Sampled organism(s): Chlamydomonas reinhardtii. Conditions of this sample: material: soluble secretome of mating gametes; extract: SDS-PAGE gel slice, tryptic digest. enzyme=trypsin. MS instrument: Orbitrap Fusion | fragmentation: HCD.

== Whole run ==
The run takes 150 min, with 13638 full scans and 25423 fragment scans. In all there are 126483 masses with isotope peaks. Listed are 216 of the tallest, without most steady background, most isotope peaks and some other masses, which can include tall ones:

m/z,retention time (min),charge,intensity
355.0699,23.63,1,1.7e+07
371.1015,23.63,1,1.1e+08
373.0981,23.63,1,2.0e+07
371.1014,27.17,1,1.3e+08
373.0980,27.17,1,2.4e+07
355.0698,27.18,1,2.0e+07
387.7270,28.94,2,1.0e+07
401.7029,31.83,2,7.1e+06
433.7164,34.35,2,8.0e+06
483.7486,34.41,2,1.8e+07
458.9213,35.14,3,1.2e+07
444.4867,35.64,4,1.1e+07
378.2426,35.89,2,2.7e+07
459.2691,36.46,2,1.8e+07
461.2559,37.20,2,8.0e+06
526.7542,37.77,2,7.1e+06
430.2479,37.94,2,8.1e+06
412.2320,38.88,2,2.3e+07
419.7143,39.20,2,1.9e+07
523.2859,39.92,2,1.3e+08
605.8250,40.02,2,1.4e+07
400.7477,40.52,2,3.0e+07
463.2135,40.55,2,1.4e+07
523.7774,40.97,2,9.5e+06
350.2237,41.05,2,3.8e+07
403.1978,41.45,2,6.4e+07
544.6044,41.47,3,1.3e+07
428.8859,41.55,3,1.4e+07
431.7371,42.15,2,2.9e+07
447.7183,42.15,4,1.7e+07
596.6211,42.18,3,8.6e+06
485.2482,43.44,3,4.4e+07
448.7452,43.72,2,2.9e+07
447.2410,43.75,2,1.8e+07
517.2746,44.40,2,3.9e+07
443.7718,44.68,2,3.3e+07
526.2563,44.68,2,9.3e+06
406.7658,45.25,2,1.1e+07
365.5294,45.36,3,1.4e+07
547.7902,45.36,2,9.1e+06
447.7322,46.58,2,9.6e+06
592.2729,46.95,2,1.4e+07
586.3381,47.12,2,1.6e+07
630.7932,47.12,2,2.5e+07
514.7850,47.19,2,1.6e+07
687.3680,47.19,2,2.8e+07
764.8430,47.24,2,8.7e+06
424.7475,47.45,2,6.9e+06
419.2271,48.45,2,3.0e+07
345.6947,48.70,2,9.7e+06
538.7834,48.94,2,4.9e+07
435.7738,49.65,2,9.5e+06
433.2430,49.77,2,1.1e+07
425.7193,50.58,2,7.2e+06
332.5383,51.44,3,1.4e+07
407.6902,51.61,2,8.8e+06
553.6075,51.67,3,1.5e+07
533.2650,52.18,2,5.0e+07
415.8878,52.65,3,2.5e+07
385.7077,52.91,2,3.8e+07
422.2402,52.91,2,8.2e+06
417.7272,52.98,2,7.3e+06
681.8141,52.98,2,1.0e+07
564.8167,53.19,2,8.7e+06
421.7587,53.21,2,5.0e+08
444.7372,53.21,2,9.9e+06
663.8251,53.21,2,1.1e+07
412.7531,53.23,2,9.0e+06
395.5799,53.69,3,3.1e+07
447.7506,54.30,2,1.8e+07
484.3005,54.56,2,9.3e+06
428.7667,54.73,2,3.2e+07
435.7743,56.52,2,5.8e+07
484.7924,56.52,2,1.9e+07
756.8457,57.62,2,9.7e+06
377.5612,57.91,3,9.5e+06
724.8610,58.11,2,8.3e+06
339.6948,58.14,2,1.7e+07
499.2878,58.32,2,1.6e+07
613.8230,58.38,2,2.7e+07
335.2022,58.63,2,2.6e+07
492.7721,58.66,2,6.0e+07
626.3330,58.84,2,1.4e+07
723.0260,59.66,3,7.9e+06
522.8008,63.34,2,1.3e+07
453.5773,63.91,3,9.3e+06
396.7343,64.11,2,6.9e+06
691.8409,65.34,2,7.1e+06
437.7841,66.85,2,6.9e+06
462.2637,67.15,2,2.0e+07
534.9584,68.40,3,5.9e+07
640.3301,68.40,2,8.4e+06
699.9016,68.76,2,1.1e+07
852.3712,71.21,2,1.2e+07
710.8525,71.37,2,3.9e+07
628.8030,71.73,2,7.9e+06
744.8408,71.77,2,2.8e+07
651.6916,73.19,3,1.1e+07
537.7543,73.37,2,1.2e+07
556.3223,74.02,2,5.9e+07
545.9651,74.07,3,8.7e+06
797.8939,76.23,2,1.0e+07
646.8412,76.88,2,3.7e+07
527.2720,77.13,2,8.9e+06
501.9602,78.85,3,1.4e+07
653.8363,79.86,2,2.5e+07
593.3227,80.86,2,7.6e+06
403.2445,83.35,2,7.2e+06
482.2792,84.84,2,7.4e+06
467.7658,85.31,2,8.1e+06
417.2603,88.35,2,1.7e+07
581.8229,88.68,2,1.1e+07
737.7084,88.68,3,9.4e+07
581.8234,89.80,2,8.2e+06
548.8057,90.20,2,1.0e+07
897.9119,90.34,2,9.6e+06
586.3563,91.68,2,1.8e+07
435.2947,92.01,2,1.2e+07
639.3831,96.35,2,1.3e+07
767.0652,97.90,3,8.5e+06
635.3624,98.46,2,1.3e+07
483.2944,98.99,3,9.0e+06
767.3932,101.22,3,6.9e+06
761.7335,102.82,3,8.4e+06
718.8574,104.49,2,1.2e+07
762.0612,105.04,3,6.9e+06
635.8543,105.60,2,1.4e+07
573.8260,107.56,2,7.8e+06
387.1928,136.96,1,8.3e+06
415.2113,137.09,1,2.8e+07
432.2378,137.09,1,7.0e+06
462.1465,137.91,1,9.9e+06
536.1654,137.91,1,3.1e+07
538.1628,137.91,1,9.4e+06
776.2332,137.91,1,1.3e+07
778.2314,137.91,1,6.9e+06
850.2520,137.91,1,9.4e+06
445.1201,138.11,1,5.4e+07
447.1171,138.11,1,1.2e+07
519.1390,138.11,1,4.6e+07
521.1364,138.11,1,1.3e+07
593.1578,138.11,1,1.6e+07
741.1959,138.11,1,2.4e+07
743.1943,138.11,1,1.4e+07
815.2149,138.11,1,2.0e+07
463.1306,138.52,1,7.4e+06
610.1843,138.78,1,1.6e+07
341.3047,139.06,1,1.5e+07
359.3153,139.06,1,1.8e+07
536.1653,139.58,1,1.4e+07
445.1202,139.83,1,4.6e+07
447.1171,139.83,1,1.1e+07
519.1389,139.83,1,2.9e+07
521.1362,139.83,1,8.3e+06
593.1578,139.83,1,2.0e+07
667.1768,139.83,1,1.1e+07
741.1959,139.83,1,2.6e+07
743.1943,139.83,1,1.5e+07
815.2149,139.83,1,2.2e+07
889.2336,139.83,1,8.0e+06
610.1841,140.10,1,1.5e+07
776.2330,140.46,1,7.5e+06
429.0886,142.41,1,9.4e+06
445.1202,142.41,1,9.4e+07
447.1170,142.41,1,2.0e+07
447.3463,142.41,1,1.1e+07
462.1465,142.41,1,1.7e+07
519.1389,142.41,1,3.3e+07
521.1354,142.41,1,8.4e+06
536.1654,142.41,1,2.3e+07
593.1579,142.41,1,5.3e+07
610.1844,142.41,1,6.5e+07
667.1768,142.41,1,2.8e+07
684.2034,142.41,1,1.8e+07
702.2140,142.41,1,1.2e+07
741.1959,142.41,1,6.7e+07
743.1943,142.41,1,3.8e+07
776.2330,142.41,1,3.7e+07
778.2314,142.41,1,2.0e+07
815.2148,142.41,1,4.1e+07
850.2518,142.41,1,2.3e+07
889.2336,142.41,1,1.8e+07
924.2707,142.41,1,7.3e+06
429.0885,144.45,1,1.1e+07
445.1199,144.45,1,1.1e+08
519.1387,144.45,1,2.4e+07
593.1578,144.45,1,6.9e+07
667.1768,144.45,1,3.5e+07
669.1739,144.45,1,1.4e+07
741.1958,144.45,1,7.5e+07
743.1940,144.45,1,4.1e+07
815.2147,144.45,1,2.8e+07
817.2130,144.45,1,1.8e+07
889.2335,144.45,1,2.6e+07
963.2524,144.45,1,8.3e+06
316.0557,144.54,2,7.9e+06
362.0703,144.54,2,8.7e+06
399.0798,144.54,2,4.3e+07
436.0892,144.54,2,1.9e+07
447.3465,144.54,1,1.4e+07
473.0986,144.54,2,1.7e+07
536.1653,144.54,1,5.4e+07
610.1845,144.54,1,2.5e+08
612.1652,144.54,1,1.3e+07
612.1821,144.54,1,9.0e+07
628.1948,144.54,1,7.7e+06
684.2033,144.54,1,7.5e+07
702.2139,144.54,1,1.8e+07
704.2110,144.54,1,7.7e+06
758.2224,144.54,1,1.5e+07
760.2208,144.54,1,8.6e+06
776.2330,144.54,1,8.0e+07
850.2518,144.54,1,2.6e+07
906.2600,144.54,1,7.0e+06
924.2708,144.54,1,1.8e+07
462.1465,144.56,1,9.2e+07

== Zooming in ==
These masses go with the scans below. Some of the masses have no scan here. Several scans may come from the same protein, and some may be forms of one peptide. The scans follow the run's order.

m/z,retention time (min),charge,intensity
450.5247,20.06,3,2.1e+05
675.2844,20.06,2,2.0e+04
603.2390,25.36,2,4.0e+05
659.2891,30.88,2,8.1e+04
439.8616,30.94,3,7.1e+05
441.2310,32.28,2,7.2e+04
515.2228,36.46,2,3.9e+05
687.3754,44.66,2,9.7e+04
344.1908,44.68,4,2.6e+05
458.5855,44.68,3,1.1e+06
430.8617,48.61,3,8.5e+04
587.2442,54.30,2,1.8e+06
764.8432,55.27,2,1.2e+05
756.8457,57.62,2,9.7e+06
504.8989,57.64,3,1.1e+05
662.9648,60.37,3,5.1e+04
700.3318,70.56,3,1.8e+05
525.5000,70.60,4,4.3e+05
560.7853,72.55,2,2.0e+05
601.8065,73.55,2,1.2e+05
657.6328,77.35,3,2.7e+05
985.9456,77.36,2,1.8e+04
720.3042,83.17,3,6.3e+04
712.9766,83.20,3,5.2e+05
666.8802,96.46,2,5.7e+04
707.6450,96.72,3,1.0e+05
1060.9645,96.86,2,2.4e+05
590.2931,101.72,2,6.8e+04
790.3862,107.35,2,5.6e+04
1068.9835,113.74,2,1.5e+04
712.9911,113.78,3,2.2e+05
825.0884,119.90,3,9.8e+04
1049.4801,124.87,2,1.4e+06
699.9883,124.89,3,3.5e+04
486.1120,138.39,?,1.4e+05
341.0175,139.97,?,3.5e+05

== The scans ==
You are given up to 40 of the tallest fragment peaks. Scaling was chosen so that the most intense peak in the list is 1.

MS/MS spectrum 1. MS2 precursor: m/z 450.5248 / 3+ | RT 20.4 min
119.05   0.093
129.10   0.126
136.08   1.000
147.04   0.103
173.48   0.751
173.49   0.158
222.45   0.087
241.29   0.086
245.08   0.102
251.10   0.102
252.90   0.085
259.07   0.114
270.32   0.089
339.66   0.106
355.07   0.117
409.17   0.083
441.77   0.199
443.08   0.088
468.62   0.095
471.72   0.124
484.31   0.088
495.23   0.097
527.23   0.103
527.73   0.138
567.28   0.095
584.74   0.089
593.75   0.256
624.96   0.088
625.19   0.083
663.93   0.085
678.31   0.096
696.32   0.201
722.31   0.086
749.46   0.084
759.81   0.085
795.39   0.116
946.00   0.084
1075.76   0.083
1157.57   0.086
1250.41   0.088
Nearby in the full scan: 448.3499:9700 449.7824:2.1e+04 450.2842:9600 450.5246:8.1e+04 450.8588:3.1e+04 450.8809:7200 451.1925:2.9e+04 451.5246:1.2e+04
Labelled peaks: 567.28 y4 | 696.32 y5 | 795.39 y6 | 471.72 y7++ | 593.75 y9++ | 129.10 y1-H2O | 678.31 y5-H2O | 339.66 y5-H2O++ | 527.23 y8-H2O++ | 584.74 y9-H2O++ | 251.10 a2 | 245.08 DE internal | 136.08 immonium Y
Candidate: YDEM[Oxidation]VEEM[Dioxidation]KK
Posterior probability: 90%

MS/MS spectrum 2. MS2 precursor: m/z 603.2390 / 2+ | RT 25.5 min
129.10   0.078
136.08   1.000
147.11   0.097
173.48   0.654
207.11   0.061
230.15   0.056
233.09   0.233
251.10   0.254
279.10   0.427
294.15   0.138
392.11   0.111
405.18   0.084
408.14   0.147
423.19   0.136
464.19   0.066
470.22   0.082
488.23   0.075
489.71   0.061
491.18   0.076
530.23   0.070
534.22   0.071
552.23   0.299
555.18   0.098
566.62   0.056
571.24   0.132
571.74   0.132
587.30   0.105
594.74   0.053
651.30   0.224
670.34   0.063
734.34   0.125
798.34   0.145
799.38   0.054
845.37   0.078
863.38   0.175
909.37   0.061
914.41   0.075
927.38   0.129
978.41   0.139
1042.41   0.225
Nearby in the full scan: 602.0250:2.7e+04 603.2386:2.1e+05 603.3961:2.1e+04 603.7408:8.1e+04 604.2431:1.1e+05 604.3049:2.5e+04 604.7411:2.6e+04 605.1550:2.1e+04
Against scan 1, this peptide measures about 144.09 Da lighter. Moved by the same mass: scan 1's y4 to 423.19 (y3 here), y5 to 552.23 (y4 here), y6 to 651.30 (y5 here).
Labelled peaks: 147.11 y1 | 294.15 y2 | 423.19 y3 | 552.23 y4 | 651.30 y5 | 798.34 y6 | 927.38 y7 | 464.19 y7++ | 1042.41 y8 | 279.10 b2 | 408.14 b3 | 555.18 b4 | 129.10 y1-H2O | 230.15 y2-CH4SO | 405.18 y3-H2O | 488.23 y4-CH4SO | 534.22 y4-H2O | 587.30 y5-CH4SO | 734.34 y6-CH4SO | 863.38 y7-CH4SO | 909.37 y7-H2O | 978.41 y8-CH4SO | 491.18 b4-CH4SO | 251.10 a2 | 571.24 precursor-CH4SO++ | 392.11 DEM[Oxidation] internal | 136.08 immonium Y | 571.74 precursor-CH4SO++ iso1
Candidate: YDEM[Oxidation]VEEM[Oxidation]K
Posterior probability: 99%

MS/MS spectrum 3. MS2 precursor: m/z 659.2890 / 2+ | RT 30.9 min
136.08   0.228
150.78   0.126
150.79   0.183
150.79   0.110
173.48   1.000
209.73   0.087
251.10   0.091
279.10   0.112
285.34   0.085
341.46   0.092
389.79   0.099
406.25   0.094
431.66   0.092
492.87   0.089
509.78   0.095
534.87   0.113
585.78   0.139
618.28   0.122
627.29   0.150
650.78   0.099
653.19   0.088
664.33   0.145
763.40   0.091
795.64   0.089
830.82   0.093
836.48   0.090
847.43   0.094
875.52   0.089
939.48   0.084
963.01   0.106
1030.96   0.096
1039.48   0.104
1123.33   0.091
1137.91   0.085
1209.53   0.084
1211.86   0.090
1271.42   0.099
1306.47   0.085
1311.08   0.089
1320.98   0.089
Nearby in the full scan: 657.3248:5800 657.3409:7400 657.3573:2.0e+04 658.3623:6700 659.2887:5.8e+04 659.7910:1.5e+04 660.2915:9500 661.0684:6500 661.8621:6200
Against scan 2, this peptide measures about 112.10 Da heavier. The peaks in common include that scan's b2. Moved by the same mass: scan 2's y2 to 406.25 (y3 here), y4 to 664.33 (y5 here), y5 to 763.40 (y6 here), y7 to 1039.48 (y8 here).
Labelled peaks: 406.25 y3 | 664.33 y5 | 763.40 y6 | 1039.48 y8 | 279.10 b2 | 251.10 a2 | 627.29 precursor-CH4SO++ | 650.78 precursor-NH3++ | 136.08 immonium Y
Candidate: YDEM[Oxidation]VEEMKK
Posterior probability: 90%

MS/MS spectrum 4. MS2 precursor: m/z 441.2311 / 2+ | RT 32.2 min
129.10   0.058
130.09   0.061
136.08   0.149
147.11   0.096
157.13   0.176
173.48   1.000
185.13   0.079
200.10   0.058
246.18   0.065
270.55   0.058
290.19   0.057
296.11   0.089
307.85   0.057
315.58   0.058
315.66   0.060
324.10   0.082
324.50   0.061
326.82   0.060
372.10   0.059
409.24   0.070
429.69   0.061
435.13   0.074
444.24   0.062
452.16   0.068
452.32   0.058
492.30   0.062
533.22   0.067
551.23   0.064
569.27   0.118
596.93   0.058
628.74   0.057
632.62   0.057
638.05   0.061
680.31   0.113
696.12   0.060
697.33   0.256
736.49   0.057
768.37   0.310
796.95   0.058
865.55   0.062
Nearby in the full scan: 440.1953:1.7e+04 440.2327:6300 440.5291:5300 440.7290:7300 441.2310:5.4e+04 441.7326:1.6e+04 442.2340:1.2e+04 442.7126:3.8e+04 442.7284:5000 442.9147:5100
Labelled peaks: 147.11 y1 | 246.18 y2 | 409.24 y3 | 569.27 y4 | 697.33 y5 | 768.37 y6 | 185.13 b2 | 129.10 y1-H2O | 130.09 y1-NH3 | 680.31 y5-NH3 | 157.13 a2 | 452.16 QC[Carbamidomethyl]Y internal | 551.23 QC[Carbamidomethyl]YV internal | 136.08 immonium Y
Candidate: LAQC[Carbamidomethyl]YVK
Posterior probability: 99%

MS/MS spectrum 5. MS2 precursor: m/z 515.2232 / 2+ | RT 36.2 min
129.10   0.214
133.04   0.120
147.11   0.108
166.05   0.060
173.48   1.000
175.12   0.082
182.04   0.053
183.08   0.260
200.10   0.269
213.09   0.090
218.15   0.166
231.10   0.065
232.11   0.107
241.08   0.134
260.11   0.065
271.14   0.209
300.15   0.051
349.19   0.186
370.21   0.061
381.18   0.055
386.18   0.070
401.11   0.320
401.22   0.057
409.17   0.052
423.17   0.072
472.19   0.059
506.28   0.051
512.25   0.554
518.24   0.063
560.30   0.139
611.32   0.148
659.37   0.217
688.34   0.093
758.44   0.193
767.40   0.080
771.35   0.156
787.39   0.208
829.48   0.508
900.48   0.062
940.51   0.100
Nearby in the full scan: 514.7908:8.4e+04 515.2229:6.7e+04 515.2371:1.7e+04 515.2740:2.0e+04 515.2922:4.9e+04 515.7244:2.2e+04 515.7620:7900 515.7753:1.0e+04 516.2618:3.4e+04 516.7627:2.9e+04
Labelled peaks: 147.11 y1 | 218.15 y2 | 349.19 y3 | 512.25 y4 | 611.32 y5 | 771.35 y6 | 386.18 y6++ | 129.10 y1-H2O | 241.08 b2-H2O | 401.11 b3-H2O | 231.10 a2 | 423.17 C[Carbamidomethyl]VY internal | 133.04 immonium C(cam)
Candidate: EEC[Carbamidomethyl]VYMAK
Posterior probability: 99%
Probably mixed in: AQAVVNGEIK, 2+, precursor 514.79. Ions: 200.10 b2 | 271.14 b3 | 370.21 b4 | 560.30 y5 | 659.37 y6 | 758.44 y7 | 829.48 y8

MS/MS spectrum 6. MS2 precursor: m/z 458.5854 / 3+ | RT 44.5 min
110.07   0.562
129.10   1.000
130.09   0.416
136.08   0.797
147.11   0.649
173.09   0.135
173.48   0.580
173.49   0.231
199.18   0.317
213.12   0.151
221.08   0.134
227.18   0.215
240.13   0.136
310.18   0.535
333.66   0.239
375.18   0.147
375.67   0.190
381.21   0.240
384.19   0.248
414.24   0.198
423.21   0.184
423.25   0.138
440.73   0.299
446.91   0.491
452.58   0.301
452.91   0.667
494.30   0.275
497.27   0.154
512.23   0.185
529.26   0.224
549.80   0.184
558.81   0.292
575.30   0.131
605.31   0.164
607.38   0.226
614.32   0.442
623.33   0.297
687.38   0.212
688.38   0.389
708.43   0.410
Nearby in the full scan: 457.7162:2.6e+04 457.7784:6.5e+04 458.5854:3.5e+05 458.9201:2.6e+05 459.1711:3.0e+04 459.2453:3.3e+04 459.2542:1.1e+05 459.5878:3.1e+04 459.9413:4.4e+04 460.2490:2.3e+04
Labelled peaks: 147.11 y1 | 310.18 y2 | 381.21 y3 | 494.30 y4 | 607.38 y5 | 708.43 y6 | 423.25 y7++ | 558.81 y10++ | 623.33 y11++ | 529.26 b5 | 333.66 b6++ | 384.19 b7++ | 440.73 b8++ | 497.27 b9++ | 614.32 b11++ | 129.10 y1-H2O | 130.09 y1-NH3 | 414.24 y7-H2O++ | 549.80 y10-H2O++ | 240.13 b2-H2O | 512.23 b5-NH3 | 375.18 b7-H2O++ | 375.67 b7-NH3++ | 605.31 b11-H2O++ | 452.58 precursor-H2O+++ | 452.91 precursor-NH3+++ | 687.38 precursor++ | 199.18 LL-CO internal | 227.18 LL internal | 110.07 immonium H | 136.08 immonium Y
Candidate: KEAAEHTLLAYK
Posterior probability: 99%

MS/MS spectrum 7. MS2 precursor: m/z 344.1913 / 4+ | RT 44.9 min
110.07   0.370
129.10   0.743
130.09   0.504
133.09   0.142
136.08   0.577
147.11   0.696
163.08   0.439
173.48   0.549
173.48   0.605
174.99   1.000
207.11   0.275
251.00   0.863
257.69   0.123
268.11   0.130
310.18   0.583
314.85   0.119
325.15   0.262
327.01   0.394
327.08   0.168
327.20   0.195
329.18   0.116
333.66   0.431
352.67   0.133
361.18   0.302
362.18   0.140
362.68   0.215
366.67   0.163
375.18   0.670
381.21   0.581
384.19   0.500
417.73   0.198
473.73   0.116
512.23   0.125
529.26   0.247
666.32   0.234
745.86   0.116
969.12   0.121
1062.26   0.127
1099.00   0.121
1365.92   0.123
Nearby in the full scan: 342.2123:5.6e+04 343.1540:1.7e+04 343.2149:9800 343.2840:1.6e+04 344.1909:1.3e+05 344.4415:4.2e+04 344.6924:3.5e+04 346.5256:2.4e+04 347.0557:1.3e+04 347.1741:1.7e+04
Same neutral mass as scan 6, in a different charge state and at about the same time. Recurring here: that scan's b5, b6++, b7++, y1, y2 and y3.
Labelled peaks: 147.11 y1 | 310.18 y2 | 381.21 y3 | 329.18 b3 | 529.26 b5 | 666.32 b6 | 333.66 b6++ | 384.19 b7++ | 129.10 y1-H2O | 130.09 y1-NH3 | 512.23 b5-NH3 | 325.15 b6-NH3++ | 375.18 b7-H2O++ | 110.07 immonium H | 136.08 immonium Y
Candidate: KEAAEHTLLAYK
Posterior probability: 99%

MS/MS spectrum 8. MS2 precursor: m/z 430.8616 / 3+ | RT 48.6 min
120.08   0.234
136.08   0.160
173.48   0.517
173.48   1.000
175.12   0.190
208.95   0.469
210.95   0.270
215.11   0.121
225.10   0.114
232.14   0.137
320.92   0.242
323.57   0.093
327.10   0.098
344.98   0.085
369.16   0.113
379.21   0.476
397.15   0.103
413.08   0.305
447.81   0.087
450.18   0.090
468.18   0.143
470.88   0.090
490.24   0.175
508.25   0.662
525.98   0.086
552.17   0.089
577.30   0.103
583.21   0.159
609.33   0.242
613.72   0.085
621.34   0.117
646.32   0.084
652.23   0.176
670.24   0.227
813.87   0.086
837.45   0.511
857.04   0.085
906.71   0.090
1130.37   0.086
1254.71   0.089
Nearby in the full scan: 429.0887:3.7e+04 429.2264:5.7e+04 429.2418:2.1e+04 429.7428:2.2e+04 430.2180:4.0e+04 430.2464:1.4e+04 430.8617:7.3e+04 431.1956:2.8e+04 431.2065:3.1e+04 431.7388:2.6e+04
Labelled peaks: 175.12 y1 | 232.14 y2 | 379.21 y3 | 508.25 y4 | 621.34 y5 | 225.10 b2 | 397.15 b4 | 468.18 b5 | 583.21 b6 | 670.24 b7 | 215.11 y2-NH3 | 490.24 y4-H2O | 450.18 b5-H2O | 652.23 b7-H2O | 120.08 immonium F
Candidate: HSN[Deamidated]GADSLEFGR
Posterior probability: 95%

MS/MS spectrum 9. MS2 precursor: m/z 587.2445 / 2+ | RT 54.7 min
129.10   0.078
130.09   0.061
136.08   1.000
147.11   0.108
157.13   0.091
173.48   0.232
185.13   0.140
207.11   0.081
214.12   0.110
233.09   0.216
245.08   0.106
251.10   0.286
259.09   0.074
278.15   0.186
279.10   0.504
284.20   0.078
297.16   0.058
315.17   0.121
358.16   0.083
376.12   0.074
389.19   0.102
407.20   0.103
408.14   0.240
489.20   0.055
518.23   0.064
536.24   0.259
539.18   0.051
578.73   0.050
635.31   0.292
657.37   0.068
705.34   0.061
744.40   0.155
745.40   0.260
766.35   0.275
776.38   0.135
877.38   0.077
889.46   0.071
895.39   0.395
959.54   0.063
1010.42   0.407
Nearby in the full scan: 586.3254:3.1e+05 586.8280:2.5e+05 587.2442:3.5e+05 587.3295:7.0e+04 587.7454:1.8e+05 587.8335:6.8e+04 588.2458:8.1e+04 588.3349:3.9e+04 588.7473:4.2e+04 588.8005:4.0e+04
Relative to scan 2, the neutral mass is about 31.99 Da lighter. Shared peaks include that scan's b2, b3 and y1. Shifted by that mass: scan 2's y6 to 766.35, y7 to 895.39, y8 to 1010.42.
Labelled peaks: 147.11 y1 | 278.15 y2 | 407.20 y3 | 536.24 y4 | 635.31 y5 | 766.35 y6 | 895.39 y7 | 1010.42 y8 | 279.10 b2 | 408.14 b3 | 539.18 b4 | 129.10 y1-H2O | 130.09 y1-NH3 | 389.19 y3-H2O | 518.23 y4-H2O | 877.38 y7-H2O | 251.10 a2 | 578.73 precursor-NH3++ | 245.08 DE internal | 259.09 EE internal | 358.16 VEE internal | 376.12 DEM internal | 489.20 EMVE internal | 136.08 immonium Y
Candidate: YDEMVEEMK
Posterior probability: 99%

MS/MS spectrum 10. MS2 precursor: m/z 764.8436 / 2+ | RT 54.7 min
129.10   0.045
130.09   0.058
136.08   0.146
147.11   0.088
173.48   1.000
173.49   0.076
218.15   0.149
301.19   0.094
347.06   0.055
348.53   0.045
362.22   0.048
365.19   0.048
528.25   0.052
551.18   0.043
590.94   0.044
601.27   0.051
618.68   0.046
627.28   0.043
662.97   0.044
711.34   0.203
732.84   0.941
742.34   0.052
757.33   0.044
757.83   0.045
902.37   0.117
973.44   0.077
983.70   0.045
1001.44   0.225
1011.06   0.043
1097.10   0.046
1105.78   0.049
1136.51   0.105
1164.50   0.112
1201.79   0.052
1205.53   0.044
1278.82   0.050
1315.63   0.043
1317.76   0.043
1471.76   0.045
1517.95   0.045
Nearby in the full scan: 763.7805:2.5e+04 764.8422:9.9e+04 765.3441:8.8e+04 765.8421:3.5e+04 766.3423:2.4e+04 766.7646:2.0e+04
Labelled peaks: 147.11 y1 | 218.15 y2 | 365.19 y3 | 528.25 y4 | 601.27 y9++ | 742.34 b6 | 902.37 b7 | 1001.44 b8 | 1164.50 b9 | 129.10 y1-H2O | 130.09 y1-NH3 | 301.19 y3-CH4SO | 973.44 a8 | 1136.51 a9 | 732.84 precursor-CH4SO++ | 136.08 immonium Y
Candidate: [Acetyl]-AVDREEC[Carbamidomethyl]VYM[Oxidation]AK
Posterior probability: 99%

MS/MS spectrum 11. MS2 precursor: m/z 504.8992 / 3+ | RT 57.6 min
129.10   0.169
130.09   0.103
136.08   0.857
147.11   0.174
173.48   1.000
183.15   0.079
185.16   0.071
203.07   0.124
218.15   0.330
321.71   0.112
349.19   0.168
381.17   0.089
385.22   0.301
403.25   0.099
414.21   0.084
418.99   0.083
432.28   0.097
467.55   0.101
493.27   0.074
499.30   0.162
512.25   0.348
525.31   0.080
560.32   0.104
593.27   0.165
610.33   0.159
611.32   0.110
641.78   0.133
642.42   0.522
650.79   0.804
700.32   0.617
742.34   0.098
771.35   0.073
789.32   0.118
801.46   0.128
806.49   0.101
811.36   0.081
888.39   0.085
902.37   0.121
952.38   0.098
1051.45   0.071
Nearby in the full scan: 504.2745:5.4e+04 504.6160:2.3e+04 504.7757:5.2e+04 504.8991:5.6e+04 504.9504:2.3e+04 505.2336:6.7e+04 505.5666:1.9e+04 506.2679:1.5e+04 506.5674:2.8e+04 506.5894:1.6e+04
Relative to scan 10, this peptide measures about 16.00 Da lighter. The peaks in common include that scan's b6, b7, y1 and y2. Shifted by that mass, divided by the ion's charge: scan 10's y3 to 349.19, y4 to 512.25, y9++ to 593.27.
Labelled peaks: 147.11 y1 | 218.15 y2 | 349.19 y3 | 512.25 y4 | 611.32 y5 | 771.35 y6 | 593.27 y9++ | 650.79 y10++ | 700.32 y11++ | 742.34 b6 | 902.37 b7 | 129.10 y1-H2O | 130.09 y1-NH3 | 641.78 y10-H2O++ | 136.08 immonium Y
Candidate: [Acetyl]-AVDREEC[Carbamidomethyl]VYMAK
Posterior probability: 99%

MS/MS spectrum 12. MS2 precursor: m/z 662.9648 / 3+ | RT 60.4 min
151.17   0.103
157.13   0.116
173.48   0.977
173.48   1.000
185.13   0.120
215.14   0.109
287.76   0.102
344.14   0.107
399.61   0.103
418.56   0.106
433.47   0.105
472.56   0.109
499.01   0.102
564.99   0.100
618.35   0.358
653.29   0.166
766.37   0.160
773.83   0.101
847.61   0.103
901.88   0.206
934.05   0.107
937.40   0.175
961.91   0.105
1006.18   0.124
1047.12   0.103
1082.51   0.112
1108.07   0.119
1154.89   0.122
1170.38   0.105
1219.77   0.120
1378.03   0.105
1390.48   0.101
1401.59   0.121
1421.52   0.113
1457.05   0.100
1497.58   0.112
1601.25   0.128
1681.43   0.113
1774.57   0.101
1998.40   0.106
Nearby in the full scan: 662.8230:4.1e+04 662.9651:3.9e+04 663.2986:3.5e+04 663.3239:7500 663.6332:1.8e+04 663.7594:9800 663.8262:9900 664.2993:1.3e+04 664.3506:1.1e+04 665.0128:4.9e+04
Labelled peaks: 901.88 y14++ | 937.40 y15++ | 185.13 b2 | 157.13 a2
Candidate: LAEQAERYDEMVEEM[Oxidation]K
Posterior probability: 35%
Other possibilities: LAEQAERYDEM[Oxidation]VEEMK, probability 25%
The fragments leave the site open.

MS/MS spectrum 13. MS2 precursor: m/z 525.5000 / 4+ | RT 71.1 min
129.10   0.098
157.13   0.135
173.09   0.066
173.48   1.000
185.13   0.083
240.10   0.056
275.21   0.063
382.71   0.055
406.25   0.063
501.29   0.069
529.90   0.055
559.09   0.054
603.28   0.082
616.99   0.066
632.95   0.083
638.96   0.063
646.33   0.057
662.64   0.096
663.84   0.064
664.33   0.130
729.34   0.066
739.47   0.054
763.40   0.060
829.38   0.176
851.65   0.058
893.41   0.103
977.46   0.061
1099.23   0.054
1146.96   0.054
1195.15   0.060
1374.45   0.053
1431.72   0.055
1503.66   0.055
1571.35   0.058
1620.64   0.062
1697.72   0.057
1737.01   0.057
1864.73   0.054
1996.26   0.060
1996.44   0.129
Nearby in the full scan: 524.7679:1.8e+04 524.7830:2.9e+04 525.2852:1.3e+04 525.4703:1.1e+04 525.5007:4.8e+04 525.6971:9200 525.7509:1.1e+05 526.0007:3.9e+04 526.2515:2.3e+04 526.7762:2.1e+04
Compared with scan 3, this peptide measures about 781.41 Da heavier. Shared peaks include that scan's y3, y5 and y6.
Labelled peaks: 275.21 y2 | 406.25 y3 | 664.33 y5 | 763.40 y6 | 729.34 y11++ | 829.38 y13++ | 893.41 y14++ | 638.96 y15+++ | 662.64 y16+++ | 185.13 b2 | 603.28 b10++ | 129.10 y1-H2O | 157.13 a2
Candidate: LAEQAERYDEMVEEMKK
Posterior probability: 99%

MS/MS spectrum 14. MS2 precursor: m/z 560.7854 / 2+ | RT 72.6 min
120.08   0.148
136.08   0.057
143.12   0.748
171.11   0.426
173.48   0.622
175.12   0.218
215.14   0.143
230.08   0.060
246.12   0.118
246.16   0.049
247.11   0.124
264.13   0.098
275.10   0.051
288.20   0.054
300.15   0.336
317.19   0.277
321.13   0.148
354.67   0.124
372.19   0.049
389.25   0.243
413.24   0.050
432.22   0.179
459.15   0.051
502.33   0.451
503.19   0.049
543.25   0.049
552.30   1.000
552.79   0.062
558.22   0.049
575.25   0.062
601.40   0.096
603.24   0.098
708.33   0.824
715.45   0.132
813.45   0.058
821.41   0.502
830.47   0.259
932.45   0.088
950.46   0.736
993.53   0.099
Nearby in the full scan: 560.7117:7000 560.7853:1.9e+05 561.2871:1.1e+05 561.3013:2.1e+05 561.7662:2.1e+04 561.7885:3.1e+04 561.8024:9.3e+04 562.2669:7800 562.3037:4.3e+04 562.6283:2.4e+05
Labelled peaks: 175.12 y1 | 246.16 y2 | 317.19 y3 | 432.22 y4 | 708.33 y6 | 354.67 y6++ | 821.41 y7 | 950.46 y8 | 171.11 b2 | 300.15 b3 | 413.24 b4 | 543.25 y5-H2O | 932.45 y8-H2O | 143.12 a2 | 120.08 immonium F
Candidate: AVELFEDAAR
Posterior probability: 99%

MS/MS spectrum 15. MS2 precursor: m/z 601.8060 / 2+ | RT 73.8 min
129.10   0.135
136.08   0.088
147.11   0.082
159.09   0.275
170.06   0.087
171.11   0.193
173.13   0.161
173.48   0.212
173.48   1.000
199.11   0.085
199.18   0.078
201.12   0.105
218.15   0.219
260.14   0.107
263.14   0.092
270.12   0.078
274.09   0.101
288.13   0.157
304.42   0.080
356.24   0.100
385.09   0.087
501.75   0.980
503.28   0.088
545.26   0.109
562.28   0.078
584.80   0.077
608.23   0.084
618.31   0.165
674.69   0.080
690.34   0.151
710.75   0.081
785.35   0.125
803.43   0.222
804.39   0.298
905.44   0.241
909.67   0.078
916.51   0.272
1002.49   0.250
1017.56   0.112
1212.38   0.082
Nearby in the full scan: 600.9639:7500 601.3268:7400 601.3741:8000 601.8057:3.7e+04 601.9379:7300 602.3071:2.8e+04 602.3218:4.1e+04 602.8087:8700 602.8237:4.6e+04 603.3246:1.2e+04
Labelled peaks: 147.11 y1 | 218.15 y2 | 503.28 y5 | 618.31 y6 | 804.39 y7 | 905.44 y8 | 1002.49 y9 | 501.75 y9++ | 545.26 y10++ | 201.12 b2 | 129.10 y1-H2O | 173.13 a2 | 171.11 GL internal | 199.11 PT internal | 260.14 TW-CO internal | 270.12 TW-H2O internal | 288.13 TW internal | 159.09 immonium W
Candidate: ISPTWDGLDAK
Posterior probability: 99%

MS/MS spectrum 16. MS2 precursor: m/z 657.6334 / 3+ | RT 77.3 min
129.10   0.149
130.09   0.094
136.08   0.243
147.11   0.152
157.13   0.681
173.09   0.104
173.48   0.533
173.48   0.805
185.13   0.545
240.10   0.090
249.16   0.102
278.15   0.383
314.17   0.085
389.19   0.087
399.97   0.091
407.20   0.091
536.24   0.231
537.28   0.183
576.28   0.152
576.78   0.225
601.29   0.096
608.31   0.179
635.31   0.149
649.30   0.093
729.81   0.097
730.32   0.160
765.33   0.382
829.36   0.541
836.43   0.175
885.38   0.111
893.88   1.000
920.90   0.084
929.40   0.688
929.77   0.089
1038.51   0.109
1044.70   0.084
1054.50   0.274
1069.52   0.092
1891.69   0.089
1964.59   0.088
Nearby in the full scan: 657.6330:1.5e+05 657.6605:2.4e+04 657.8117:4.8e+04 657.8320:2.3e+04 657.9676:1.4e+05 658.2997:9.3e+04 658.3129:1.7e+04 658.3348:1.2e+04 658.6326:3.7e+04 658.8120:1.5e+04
Relative to scan 13, this peptide measures about 128.09 Da lighter. Recurring here: scan 13's b2. Moved by the same mass, divided by the ion's charge: scan 13's y2 to 147.11 (y1 here), y3 to 278.15 (y2 here), y5 to 536.24 (y4 here), y6 to 635.31 (y5 here), y13++ to 765.33 (y12++ here).
Labelled peaks: 147.11 y1 | 278.15 y2 | 407.20 y3 | 536.24 y4 | 635.31 y5 | 729.81 y11++ | 765.33 y12++ | 829.36 y13++ | 893.88 y14++ | 929.40 y15++ | 185.13 b2 | 314.17 b3 | 129.10 y1-H2O | 130.09 y1-NH3 | 389.19 y3-H2O | 885.38 y14-NH3++ | 920.90 y15-NH3++ | 157.13 a2 | 136.08 immonium Y | 730.32 y11++ iso1
Candidate: LAEQAERYDEMVEEMK
Posterior probability: 99%

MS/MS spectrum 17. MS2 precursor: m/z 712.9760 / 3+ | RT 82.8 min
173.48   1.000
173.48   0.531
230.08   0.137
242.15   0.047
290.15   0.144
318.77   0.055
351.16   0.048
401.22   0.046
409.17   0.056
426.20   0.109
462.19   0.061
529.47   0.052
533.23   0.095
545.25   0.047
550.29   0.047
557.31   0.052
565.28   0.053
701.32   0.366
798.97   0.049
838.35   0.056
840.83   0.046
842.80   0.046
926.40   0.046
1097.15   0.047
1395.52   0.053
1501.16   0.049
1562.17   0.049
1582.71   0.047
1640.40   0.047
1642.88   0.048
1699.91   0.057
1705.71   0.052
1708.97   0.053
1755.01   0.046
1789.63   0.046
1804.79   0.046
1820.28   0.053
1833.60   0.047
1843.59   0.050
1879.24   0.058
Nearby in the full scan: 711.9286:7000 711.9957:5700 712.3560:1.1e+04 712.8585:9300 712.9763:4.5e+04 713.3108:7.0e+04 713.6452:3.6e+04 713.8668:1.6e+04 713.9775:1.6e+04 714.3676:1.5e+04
Labelled peaks: 290.15 y2 | 462.19 y4 | 533.23 y5 | 701.32 y7 | 351.16 y7++ | 230.08 b2 | 926.40 y9-H2O | 838.35 y15-H2O++ | 426.20 b4-H2O | 401.22 TLW internal
Candidate: DNLTLWTSDM[Oxidation]QDPAAGDDR
Posterior probability: 90%

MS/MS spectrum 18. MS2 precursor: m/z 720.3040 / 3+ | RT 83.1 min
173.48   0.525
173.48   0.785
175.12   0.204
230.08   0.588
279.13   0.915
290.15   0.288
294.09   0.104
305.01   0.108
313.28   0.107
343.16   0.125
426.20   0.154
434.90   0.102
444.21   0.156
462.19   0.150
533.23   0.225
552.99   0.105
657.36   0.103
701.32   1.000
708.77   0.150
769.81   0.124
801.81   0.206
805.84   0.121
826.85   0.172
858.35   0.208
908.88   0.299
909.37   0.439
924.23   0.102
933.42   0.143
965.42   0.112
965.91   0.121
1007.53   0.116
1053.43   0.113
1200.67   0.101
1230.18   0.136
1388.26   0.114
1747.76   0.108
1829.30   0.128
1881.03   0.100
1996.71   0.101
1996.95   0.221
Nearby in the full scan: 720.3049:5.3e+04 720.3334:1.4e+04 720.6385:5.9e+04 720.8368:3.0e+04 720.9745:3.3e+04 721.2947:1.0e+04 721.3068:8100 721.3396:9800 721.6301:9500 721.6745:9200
Relative to scan 17, this peptide measures about 21.98 Da heavier. Shared peaks include scan 17's b2, y2, y4, y5 and y7.
Labelled peaks: 175.12 y1 | 290.15 y2 | 462.19 y4 | 533.23 y5 | 701.32 y7 | 708.77 y13++ | 801.81 y14++ | 858.35 y15++ | 908.88 y16++ | 965.42 y17++ | 230.08 b2 | 343.16 b3 | 444.21 b4 | 769.81 y14-CH4SO++ | 933.42 y17-CH4SO++ | 426.20 b4-H2O | 909.37 y16++ iso1
Candidate: DNLTLWTSDM[Oxidation]QDPAAGDDR, carrying a sodium ion in place of a proton (+21.982 Da) at an undetermined site
Posterior probability: 85%

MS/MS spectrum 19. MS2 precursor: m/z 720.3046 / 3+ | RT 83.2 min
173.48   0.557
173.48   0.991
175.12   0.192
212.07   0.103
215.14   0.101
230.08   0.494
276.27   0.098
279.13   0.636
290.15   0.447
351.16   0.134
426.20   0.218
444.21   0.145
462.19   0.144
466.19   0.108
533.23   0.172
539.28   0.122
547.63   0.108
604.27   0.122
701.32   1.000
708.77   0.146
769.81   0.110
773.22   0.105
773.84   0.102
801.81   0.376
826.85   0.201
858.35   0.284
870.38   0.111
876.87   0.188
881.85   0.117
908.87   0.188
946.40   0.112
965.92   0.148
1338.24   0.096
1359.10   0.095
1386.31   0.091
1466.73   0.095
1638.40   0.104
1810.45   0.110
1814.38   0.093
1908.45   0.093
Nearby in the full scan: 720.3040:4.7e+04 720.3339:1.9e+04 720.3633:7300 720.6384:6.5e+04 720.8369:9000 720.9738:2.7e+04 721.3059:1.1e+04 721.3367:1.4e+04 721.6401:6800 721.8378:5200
The same precursor as scan 18 and at about the same time. Shared peaks include scan 18's y2, y4, y5, y7, y13++, y14++, y15++ and y16++.
Labelled peaks: 175.12 y1 | 290.15 y2 | 462.19 y4 | 533.23 y5 | 604.27 y6 | 701.32 y7 | 351.16 y7++ | 708.77 y13++ | 801.81 y14++ | 858.35 y15++ | 908.87 y16++ | 230.08 b2 | 444.21 b4 | 769.81 y14-CH4SO++ | 876.87 y16-CH4SO++ | 212.07 b2-H2O | 426.20 b4-H2O | 539.28 b5-H2O | 215.14 LT internal
Candidate: DNLTLWTSDM[Oxidation]QDPAAGDDR plus a sodium ion in place of a proton (+21.982 Da), site not determined
Posterior probability: 85%

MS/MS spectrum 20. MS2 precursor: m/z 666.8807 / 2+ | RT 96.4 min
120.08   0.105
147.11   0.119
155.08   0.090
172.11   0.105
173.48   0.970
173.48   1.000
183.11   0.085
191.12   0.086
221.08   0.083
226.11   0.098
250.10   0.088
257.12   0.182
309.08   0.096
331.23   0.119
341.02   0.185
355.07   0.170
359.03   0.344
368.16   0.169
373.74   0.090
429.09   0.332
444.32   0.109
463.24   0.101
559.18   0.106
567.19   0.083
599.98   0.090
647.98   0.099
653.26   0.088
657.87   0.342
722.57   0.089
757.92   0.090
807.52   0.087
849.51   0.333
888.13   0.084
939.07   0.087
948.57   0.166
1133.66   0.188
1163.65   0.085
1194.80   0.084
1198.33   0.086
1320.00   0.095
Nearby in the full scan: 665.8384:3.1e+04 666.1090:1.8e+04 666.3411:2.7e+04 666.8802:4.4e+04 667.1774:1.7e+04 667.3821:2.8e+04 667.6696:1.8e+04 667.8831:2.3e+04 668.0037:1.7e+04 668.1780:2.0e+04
Labelled peaks: 147.11 y1 | 331.23 y3 | 444.32 y4 | 849.51 y7 | 948.57 y8 | 1133.66 y10 | 257.12 b3 | 368.16 b4-NH3 | 172.11 a2 | 657.87 precursor-H2O++
Candidate: QAGQVEYLLALK
Posterior probability: 99%

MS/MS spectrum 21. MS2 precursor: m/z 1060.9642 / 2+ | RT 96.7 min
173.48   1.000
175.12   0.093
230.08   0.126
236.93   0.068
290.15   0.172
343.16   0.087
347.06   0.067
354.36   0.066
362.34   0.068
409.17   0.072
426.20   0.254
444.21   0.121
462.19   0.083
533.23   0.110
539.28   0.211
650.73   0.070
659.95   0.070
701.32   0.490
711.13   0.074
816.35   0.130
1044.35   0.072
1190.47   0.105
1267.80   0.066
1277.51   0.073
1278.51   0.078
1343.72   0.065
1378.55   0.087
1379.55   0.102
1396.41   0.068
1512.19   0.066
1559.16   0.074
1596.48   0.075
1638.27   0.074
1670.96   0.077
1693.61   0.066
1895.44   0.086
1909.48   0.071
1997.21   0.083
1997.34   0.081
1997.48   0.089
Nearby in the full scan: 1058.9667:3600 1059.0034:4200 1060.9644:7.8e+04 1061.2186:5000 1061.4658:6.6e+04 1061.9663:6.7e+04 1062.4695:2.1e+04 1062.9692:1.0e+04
Relative to scan 17, this peptide measures about 15.99 Da lighter. Shared peaks include that scan's b2, y2, y4, y5 and y7.
Labelled peaks: 175.12 y1 | 290.15 y2 | 462.19 y4 | 533.23 y5 | 701.32 y7 | 816.35 y8 | 1190.47 y11 | 1277.51 y12 | 1378.55 y13 | 230.08 b2 | 343.16 b3 | 444.21 b4 | 426.20 b4-H2O | 539.28 b5-H2O | 1278.51 y12 iso1 | 1379.55 y13 iso1
Candidate: DNLTLWTSDMQDPAAGDDR
Posterior probability: 99%

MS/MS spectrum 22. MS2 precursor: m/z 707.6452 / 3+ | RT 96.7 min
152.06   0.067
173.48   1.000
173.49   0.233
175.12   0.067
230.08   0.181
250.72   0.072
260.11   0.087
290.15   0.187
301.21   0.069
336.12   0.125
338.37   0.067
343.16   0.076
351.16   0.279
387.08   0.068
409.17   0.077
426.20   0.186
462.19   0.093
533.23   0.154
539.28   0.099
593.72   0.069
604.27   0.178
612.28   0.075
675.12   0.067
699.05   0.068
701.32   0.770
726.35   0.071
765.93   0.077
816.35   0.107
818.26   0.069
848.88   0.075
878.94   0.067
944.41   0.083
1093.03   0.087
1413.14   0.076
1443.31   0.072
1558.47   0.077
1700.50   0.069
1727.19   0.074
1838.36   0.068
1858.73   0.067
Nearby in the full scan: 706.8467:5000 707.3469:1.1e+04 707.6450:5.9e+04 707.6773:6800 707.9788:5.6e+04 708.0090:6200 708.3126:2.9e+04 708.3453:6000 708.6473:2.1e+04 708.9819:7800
Same neutral mass as scan 21, in a different charge state and at about the same time. Shared peaks include that scan's b2, b3, y1, y2, y4, y5, y7 and y8.
Labelled peaks: 175.12 y1 | 290.15 y2 | 462.19 y4 | 533.23 y5 | 604.27 y6 | 701.32 y7 | 351.16 y7++ | 816.35 y8 | 944.41 y9 | 230.08 b2 | 343.16 b3 | 426.20 b4-H2O | 539.28 b5-H2O | 726.35 b6-NH3 | 260.11 MQ internal
Candidate: DNLTLWTSDMQDPAAGDDR
Posterior probability: 99%

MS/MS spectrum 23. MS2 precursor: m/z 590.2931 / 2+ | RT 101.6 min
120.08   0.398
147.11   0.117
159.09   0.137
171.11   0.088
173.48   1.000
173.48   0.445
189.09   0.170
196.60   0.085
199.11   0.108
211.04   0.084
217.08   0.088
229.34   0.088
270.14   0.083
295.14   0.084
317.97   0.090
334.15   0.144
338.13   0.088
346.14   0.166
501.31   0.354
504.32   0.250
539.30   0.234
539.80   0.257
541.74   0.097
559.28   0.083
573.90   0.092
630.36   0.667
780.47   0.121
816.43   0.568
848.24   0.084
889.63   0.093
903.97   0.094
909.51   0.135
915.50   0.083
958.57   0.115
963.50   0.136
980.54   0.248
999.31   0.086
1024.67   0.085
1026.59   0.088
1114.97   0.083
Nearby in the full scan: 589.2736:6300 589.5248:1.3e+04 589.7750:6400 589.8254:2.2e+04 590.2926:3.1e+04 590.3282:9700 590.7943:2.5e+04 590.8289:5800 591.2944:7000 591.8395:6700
Labelled peaks: 501.31 y4 | 630.36 y5 | 816.43 y6 | 963.50 y7 | 217.08 b2 | 346.14 b3-H2O | 189.09 a2 | 120.08 immonium F | 159.09 immonium W
Candidate: DTFWEIVNR
Posterior probability: 99%

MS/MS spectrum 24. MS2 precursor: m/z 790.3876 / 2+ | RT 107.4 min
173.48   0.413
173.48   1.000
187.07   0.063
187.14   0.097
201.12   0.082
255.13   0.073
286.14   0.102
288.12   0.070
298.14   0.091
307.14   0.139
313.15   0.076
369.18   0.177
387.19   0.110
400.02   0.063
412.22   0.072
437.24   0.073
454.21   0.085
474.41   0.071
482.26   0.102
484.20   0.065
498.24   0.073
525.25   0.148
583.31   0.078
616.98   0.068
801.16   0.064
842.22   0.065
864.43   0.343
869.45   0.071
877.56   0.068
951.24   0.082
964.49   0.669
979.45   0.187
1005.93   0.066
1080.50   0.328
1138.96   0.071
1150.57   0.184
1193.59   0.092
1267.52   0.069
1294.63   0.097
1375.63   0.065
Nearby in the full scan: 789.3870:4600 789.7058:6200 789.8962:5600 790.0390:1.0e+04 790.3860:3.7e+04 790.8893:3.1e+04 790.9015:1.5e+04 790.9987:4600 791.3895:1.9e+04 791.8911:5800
Labelled peaks: 307.14 y2 | 454.21 y3 | 525.25 y4 | 864.43 y7 | 979.45 y8 | 1080.50 y9 | 1193.59 y10 | 1294.63 y11 | 187.07 b2 | 286.14 b3 | 387.19 b4 | 369.18 b4-H2O | 482.26 b5-H2O | 583.31 b6-H2O
Candidate: ADVTLTDPLEAFC[Carbamidomethyl]K
Posterior probability: 99%

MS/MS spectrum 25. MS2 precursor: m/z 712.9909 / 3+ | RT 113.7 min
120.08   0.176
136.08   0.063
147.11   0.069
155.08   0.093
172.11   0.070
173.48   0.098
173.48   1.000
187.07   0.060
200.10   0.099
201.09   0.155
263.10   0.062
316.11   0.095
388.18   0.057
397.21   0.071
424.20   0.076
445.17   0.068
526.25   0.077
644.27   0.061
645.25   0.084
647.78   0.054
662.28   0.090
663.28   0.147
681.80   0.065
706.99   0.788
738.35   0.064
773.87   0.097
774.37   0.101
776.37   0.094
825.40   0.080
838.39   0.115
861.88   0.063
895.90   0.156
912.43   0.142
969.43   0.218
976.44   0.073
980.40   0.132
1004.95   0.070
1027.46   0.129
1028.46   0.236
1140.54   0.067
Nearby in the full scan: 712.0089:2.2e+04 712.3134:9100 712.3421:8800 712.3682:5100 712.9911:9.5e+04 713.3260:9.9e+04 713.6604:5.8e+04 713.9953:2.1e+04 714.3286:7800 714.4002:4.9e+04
Labelled peaks: 147.11 y1 | 397.21 y3 | 526.25 y4 | 825.40 y7 | 912.43 y8 | 1027.46 y9 | 1140.54 y10 | 681.80 y12++ | 738.35 y13++ | 773.87 y14++ | 838.39 y15++ | 895.90 y16++ | 969.43 y17++ | 1004.95 y18++ | 200.10 b2 | 662.28 b6 | 445.17 b4-NH3 | 644.27 b6-H2O | 645.25 b6-NH3 | 980.40 b9-NH3 | 172.11 a2 | 706.99 precursor-H2O+++ | 187.07 GE internal | 201.09 EA internal | 263.10 FD internal | 316.11 DEA internal | 120.08 immonium F | 136.08 immonium Y | 774.37 y14++ iso1
Candidate: QAFDEAIAELDSLGEESYK with a sodium ion in place of a proton (+21.982 Da); the site is not settled
Posterior probability: 90%

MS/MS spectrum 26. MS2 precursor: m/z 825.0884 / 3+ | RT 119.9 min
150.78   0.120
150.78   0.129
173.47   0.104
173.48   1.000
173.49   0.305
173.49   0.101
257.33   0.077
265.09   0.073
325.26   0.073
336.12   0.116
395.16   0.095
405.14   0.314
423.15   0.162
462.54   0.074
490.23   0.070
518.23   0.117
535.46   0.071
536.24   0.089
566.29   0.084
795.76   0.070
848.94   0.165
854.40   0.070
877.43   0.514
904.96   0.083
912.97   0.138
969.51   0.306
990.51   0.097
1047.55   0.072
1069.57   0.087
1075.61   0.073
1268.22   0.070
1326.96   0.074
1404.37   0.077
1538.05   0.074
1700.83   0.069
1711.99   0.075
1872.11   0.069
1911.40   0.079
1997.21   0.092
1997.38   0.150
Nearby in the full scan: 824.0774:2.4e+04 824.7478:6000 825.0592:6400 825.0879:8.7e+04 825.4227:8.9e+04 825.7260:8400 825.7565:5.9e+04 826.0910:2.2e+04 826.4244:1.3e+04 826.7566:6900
Labelled peaks: 877.43 y9 | 990.51 y10 | 848.94 y16++ | 912.97 y17++ | 969.51 y18++ | 1069.57 y20++ | 265.09 b2 | 336.12 b3 | 423.15 b4 | 536.24 b5 | 405.14 b4-H2O | 518.23 b5-H2O | 395.16 a4
Candidate: IC[Trioxidation]ASILQLLDDHLIPTASTGESK
Posterior probability: 40%

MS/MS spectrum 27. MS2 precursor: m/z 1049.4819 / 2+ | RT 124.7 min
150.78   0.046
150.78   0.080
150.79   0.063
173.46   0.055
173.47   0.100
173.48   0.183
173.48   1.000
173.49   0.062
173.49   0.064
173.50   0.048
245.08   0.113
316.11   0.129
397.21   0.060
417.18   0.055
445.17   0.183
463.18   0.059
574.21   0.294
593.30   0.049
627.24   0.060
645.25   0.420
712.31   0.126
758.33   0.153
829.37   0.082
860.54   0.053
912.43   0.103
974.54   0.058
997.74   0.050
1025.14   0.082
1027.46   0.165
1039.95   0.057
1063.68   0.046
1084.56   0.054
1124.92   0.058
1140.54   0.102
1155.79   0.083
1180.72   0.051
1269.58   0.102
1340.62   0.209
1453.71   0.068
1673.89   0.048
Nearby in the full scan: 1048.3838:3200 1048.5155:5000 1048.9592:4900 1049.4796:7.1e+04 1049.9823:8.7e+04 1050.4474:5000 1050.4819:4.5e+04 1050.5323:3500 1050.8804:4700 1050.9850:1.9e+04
Against scan 25, the neutral mass is about 39.00 Da lighter. Recurring here: that scan's y3, y8, y9 and y10.
Labelled peaks: 397.21 y3 | 712.31 y6 | 912.43 y8 | 1027.46 y9 | 1140.54 y10 | 1269.58 y11 | 1340.62 y12 | 1453.71 y13 | 445.17 b4 | 574.21 b5 | 645.25 b6 | 758.33 b7 | 829.37 b8 | 627.24 b6-H2O | 417.18 a4 | 245.08 DE internal | 316.11 DEA internal | 463.18 AFDE internal
Candidate: [Gln->pyro-Glu]-QAFDEAIAELDSLGEESYK
Posterior probability: 99%

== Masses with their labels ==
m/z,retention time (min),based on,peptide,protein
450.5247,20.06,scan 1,YDEM[Oxidation]VEEM[Dioxidation]KK,14-3-3-like protein (P52908)
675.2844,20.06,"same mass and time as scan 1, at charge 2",YDEM[Oxidation]VEEM[Dioxidation]KK,14-3-3-like protein (P52908)
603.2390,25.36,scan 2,YDEM[Oxidation]VEEM[Oxidation]K,14-3-3-like protein (P52908)
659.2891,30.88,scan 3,YDEM[Oxidation]VEEMKK,14-3-3-like protein (P52908)
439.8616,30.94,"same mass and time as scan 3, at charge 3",YDEM[Oxidation]VEEMKK,14-3-3-like protein (P52908)
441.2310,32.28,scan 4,LAQC[Carbamidomethyl]YVK,Uncharacterized protein (A8I1Y7)
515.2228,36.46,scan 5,EEC[Carbamidomethyl]VYMAK,14-3-3-like protein (P52908)
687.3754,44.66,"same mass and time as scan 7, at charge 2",KEAAEHTLLAYK,14-3-3-like protein (P52908)
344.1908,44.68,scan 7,KEAAEHTLLAYK,14-3-3-like protein (P52908)
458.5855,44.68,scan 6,KEAAEHTLLAYK,14-3-3-like protein (P52908)
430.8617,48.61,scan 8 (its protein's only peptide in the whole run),HSN[Deamidated]GADSLEFGR,Cupin type-2 domain-containing protein (A8IU39) (rests on one peptide)
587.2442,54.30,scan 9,YDEMVEEMK,14-3-3-like protein (P52908)
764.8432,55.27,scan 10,[Acetyl]-AVDREEC[Carbamidomethyl]VYM[Oxidation]AK,14-3-3-like protein (P52908)
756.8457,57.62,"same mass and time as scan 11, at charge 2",[Acetyl]-AVDREEC[Carbamidomethyl]VYMAK,14-3-3-like protein (P52908)
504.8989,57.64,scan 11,[Acetyl]-AVDREEC[Carbamidomethyl]VYMAK,14-3-3-like protein (P52908)
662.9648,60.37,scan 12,LAEQAERYDEMVEEM[Oxidation]K (only a guess),"14-3-3-like protein (P52908), if the peptide is right"
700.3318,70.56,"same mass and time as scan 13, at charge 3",LAEQAERYDEMVEEMKK,14-3-3-like protein (P52908)
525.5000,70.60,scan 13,LAEQAERYDEMVEEMKK,14-3-3-like protein (P52908)
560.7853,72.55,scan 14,AVELFEDAAR,Uncharacterized protein (A8I1Y7)
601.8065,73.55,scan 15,ISPTWDGLDAK,Uncharacterized protein (A0A2K3CVL2)
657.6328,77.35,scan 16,LAEQAERYDEMVEEMK,14-3-3-like protein (P52908)
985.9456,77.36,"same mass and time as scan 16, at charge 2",LAEQAERYDEMVEEMK,14-3-3-like protein (P52908)
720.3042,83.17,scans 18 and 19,DNLTLWTSDM[Oxidation]QDPAAGDDR with a sodium ion in place of a proton (+21.982 Da) (unlocalised),14-3-3-like protein (P52908)
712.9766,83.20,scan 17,DNLTLWTSDM[Oxidation]QDPAAGDDR,14-3-3-like protein (P52908)
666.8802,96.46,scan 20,QAGQVEYLLALK,Beta-adaptin appendage C-terminal subdomain domain-containing protein (A0A2K3D8H2)
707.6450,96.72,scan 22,DNLTLWTSDMQDPAAGDDR,14-3-3-like protein (P52908)
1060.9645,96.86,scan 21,DNLTLWTSDMQDPAAGDDR,14-3-3-like protein (P52908)
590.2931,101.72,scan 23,DTFWEIVNR,Uncharacterized protein (A0A2K3CVL2)
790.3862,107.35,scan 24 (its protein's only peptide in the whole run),ADVTLTDPLEAFC[Carbamidomethyl]K,CP12 (rests on one peptide)
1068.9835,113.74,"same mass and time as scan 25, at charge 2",QAFDEAIAELDSLGEESYK with a sodium ion in place of a proton (+21.982 Da) (unlocalised),14-3-3-like protein (P52908)
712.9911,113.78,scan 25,QAFDEAIAELDSLGEESYK with a sodium ion in place of a proton (+21.982 Da); the site is not settled,14-3-3-like protein (P52908)
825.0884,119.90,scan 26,IC[Trioxidation]ASILQLLDDHLIPTASTGESK (only a guess),"14-3-3-like protein (P52908), if the peptide is right"
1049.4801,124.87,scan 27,[Gln->pyro-Glu]-QAFDEAIAELDSLGEESYK,14-3-3-like protein (P52908)
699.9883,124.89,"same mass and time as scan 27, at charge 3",[Gln->pyro-Glu]-QAFDEAIAELDSLGEESYK,14-3-3-like protein (P52908)
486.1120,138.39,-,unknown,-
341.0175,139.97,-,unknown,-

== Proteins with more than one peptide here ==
- Scans 1, 2, 3, 5, 6, 7, 9, 10, 11, 13, 16, 17, 18, 19, 21, 22, 25 and 27: 9 peptides of 14-3-3-like protein (P52908). These scans cover residues 2-30, 145-156, 200-218 and 229-247 of its 259 residues. Scans 12 and 26 may belong here too.
- Scans 4 and 14: 2 peptides of Uncharacterized protein (CHLRE_02g099150v5, A8I1Y7). These scans cover residues 61-67 and 173-182 of its 303 residues.
- Scans 15 and 23: 2 peptides of Uncharacterized protein (CHLRE_16g673050v5, A0A2K3CVL2). These scans cover residues 72-80 and 149-159 of its 185 residues.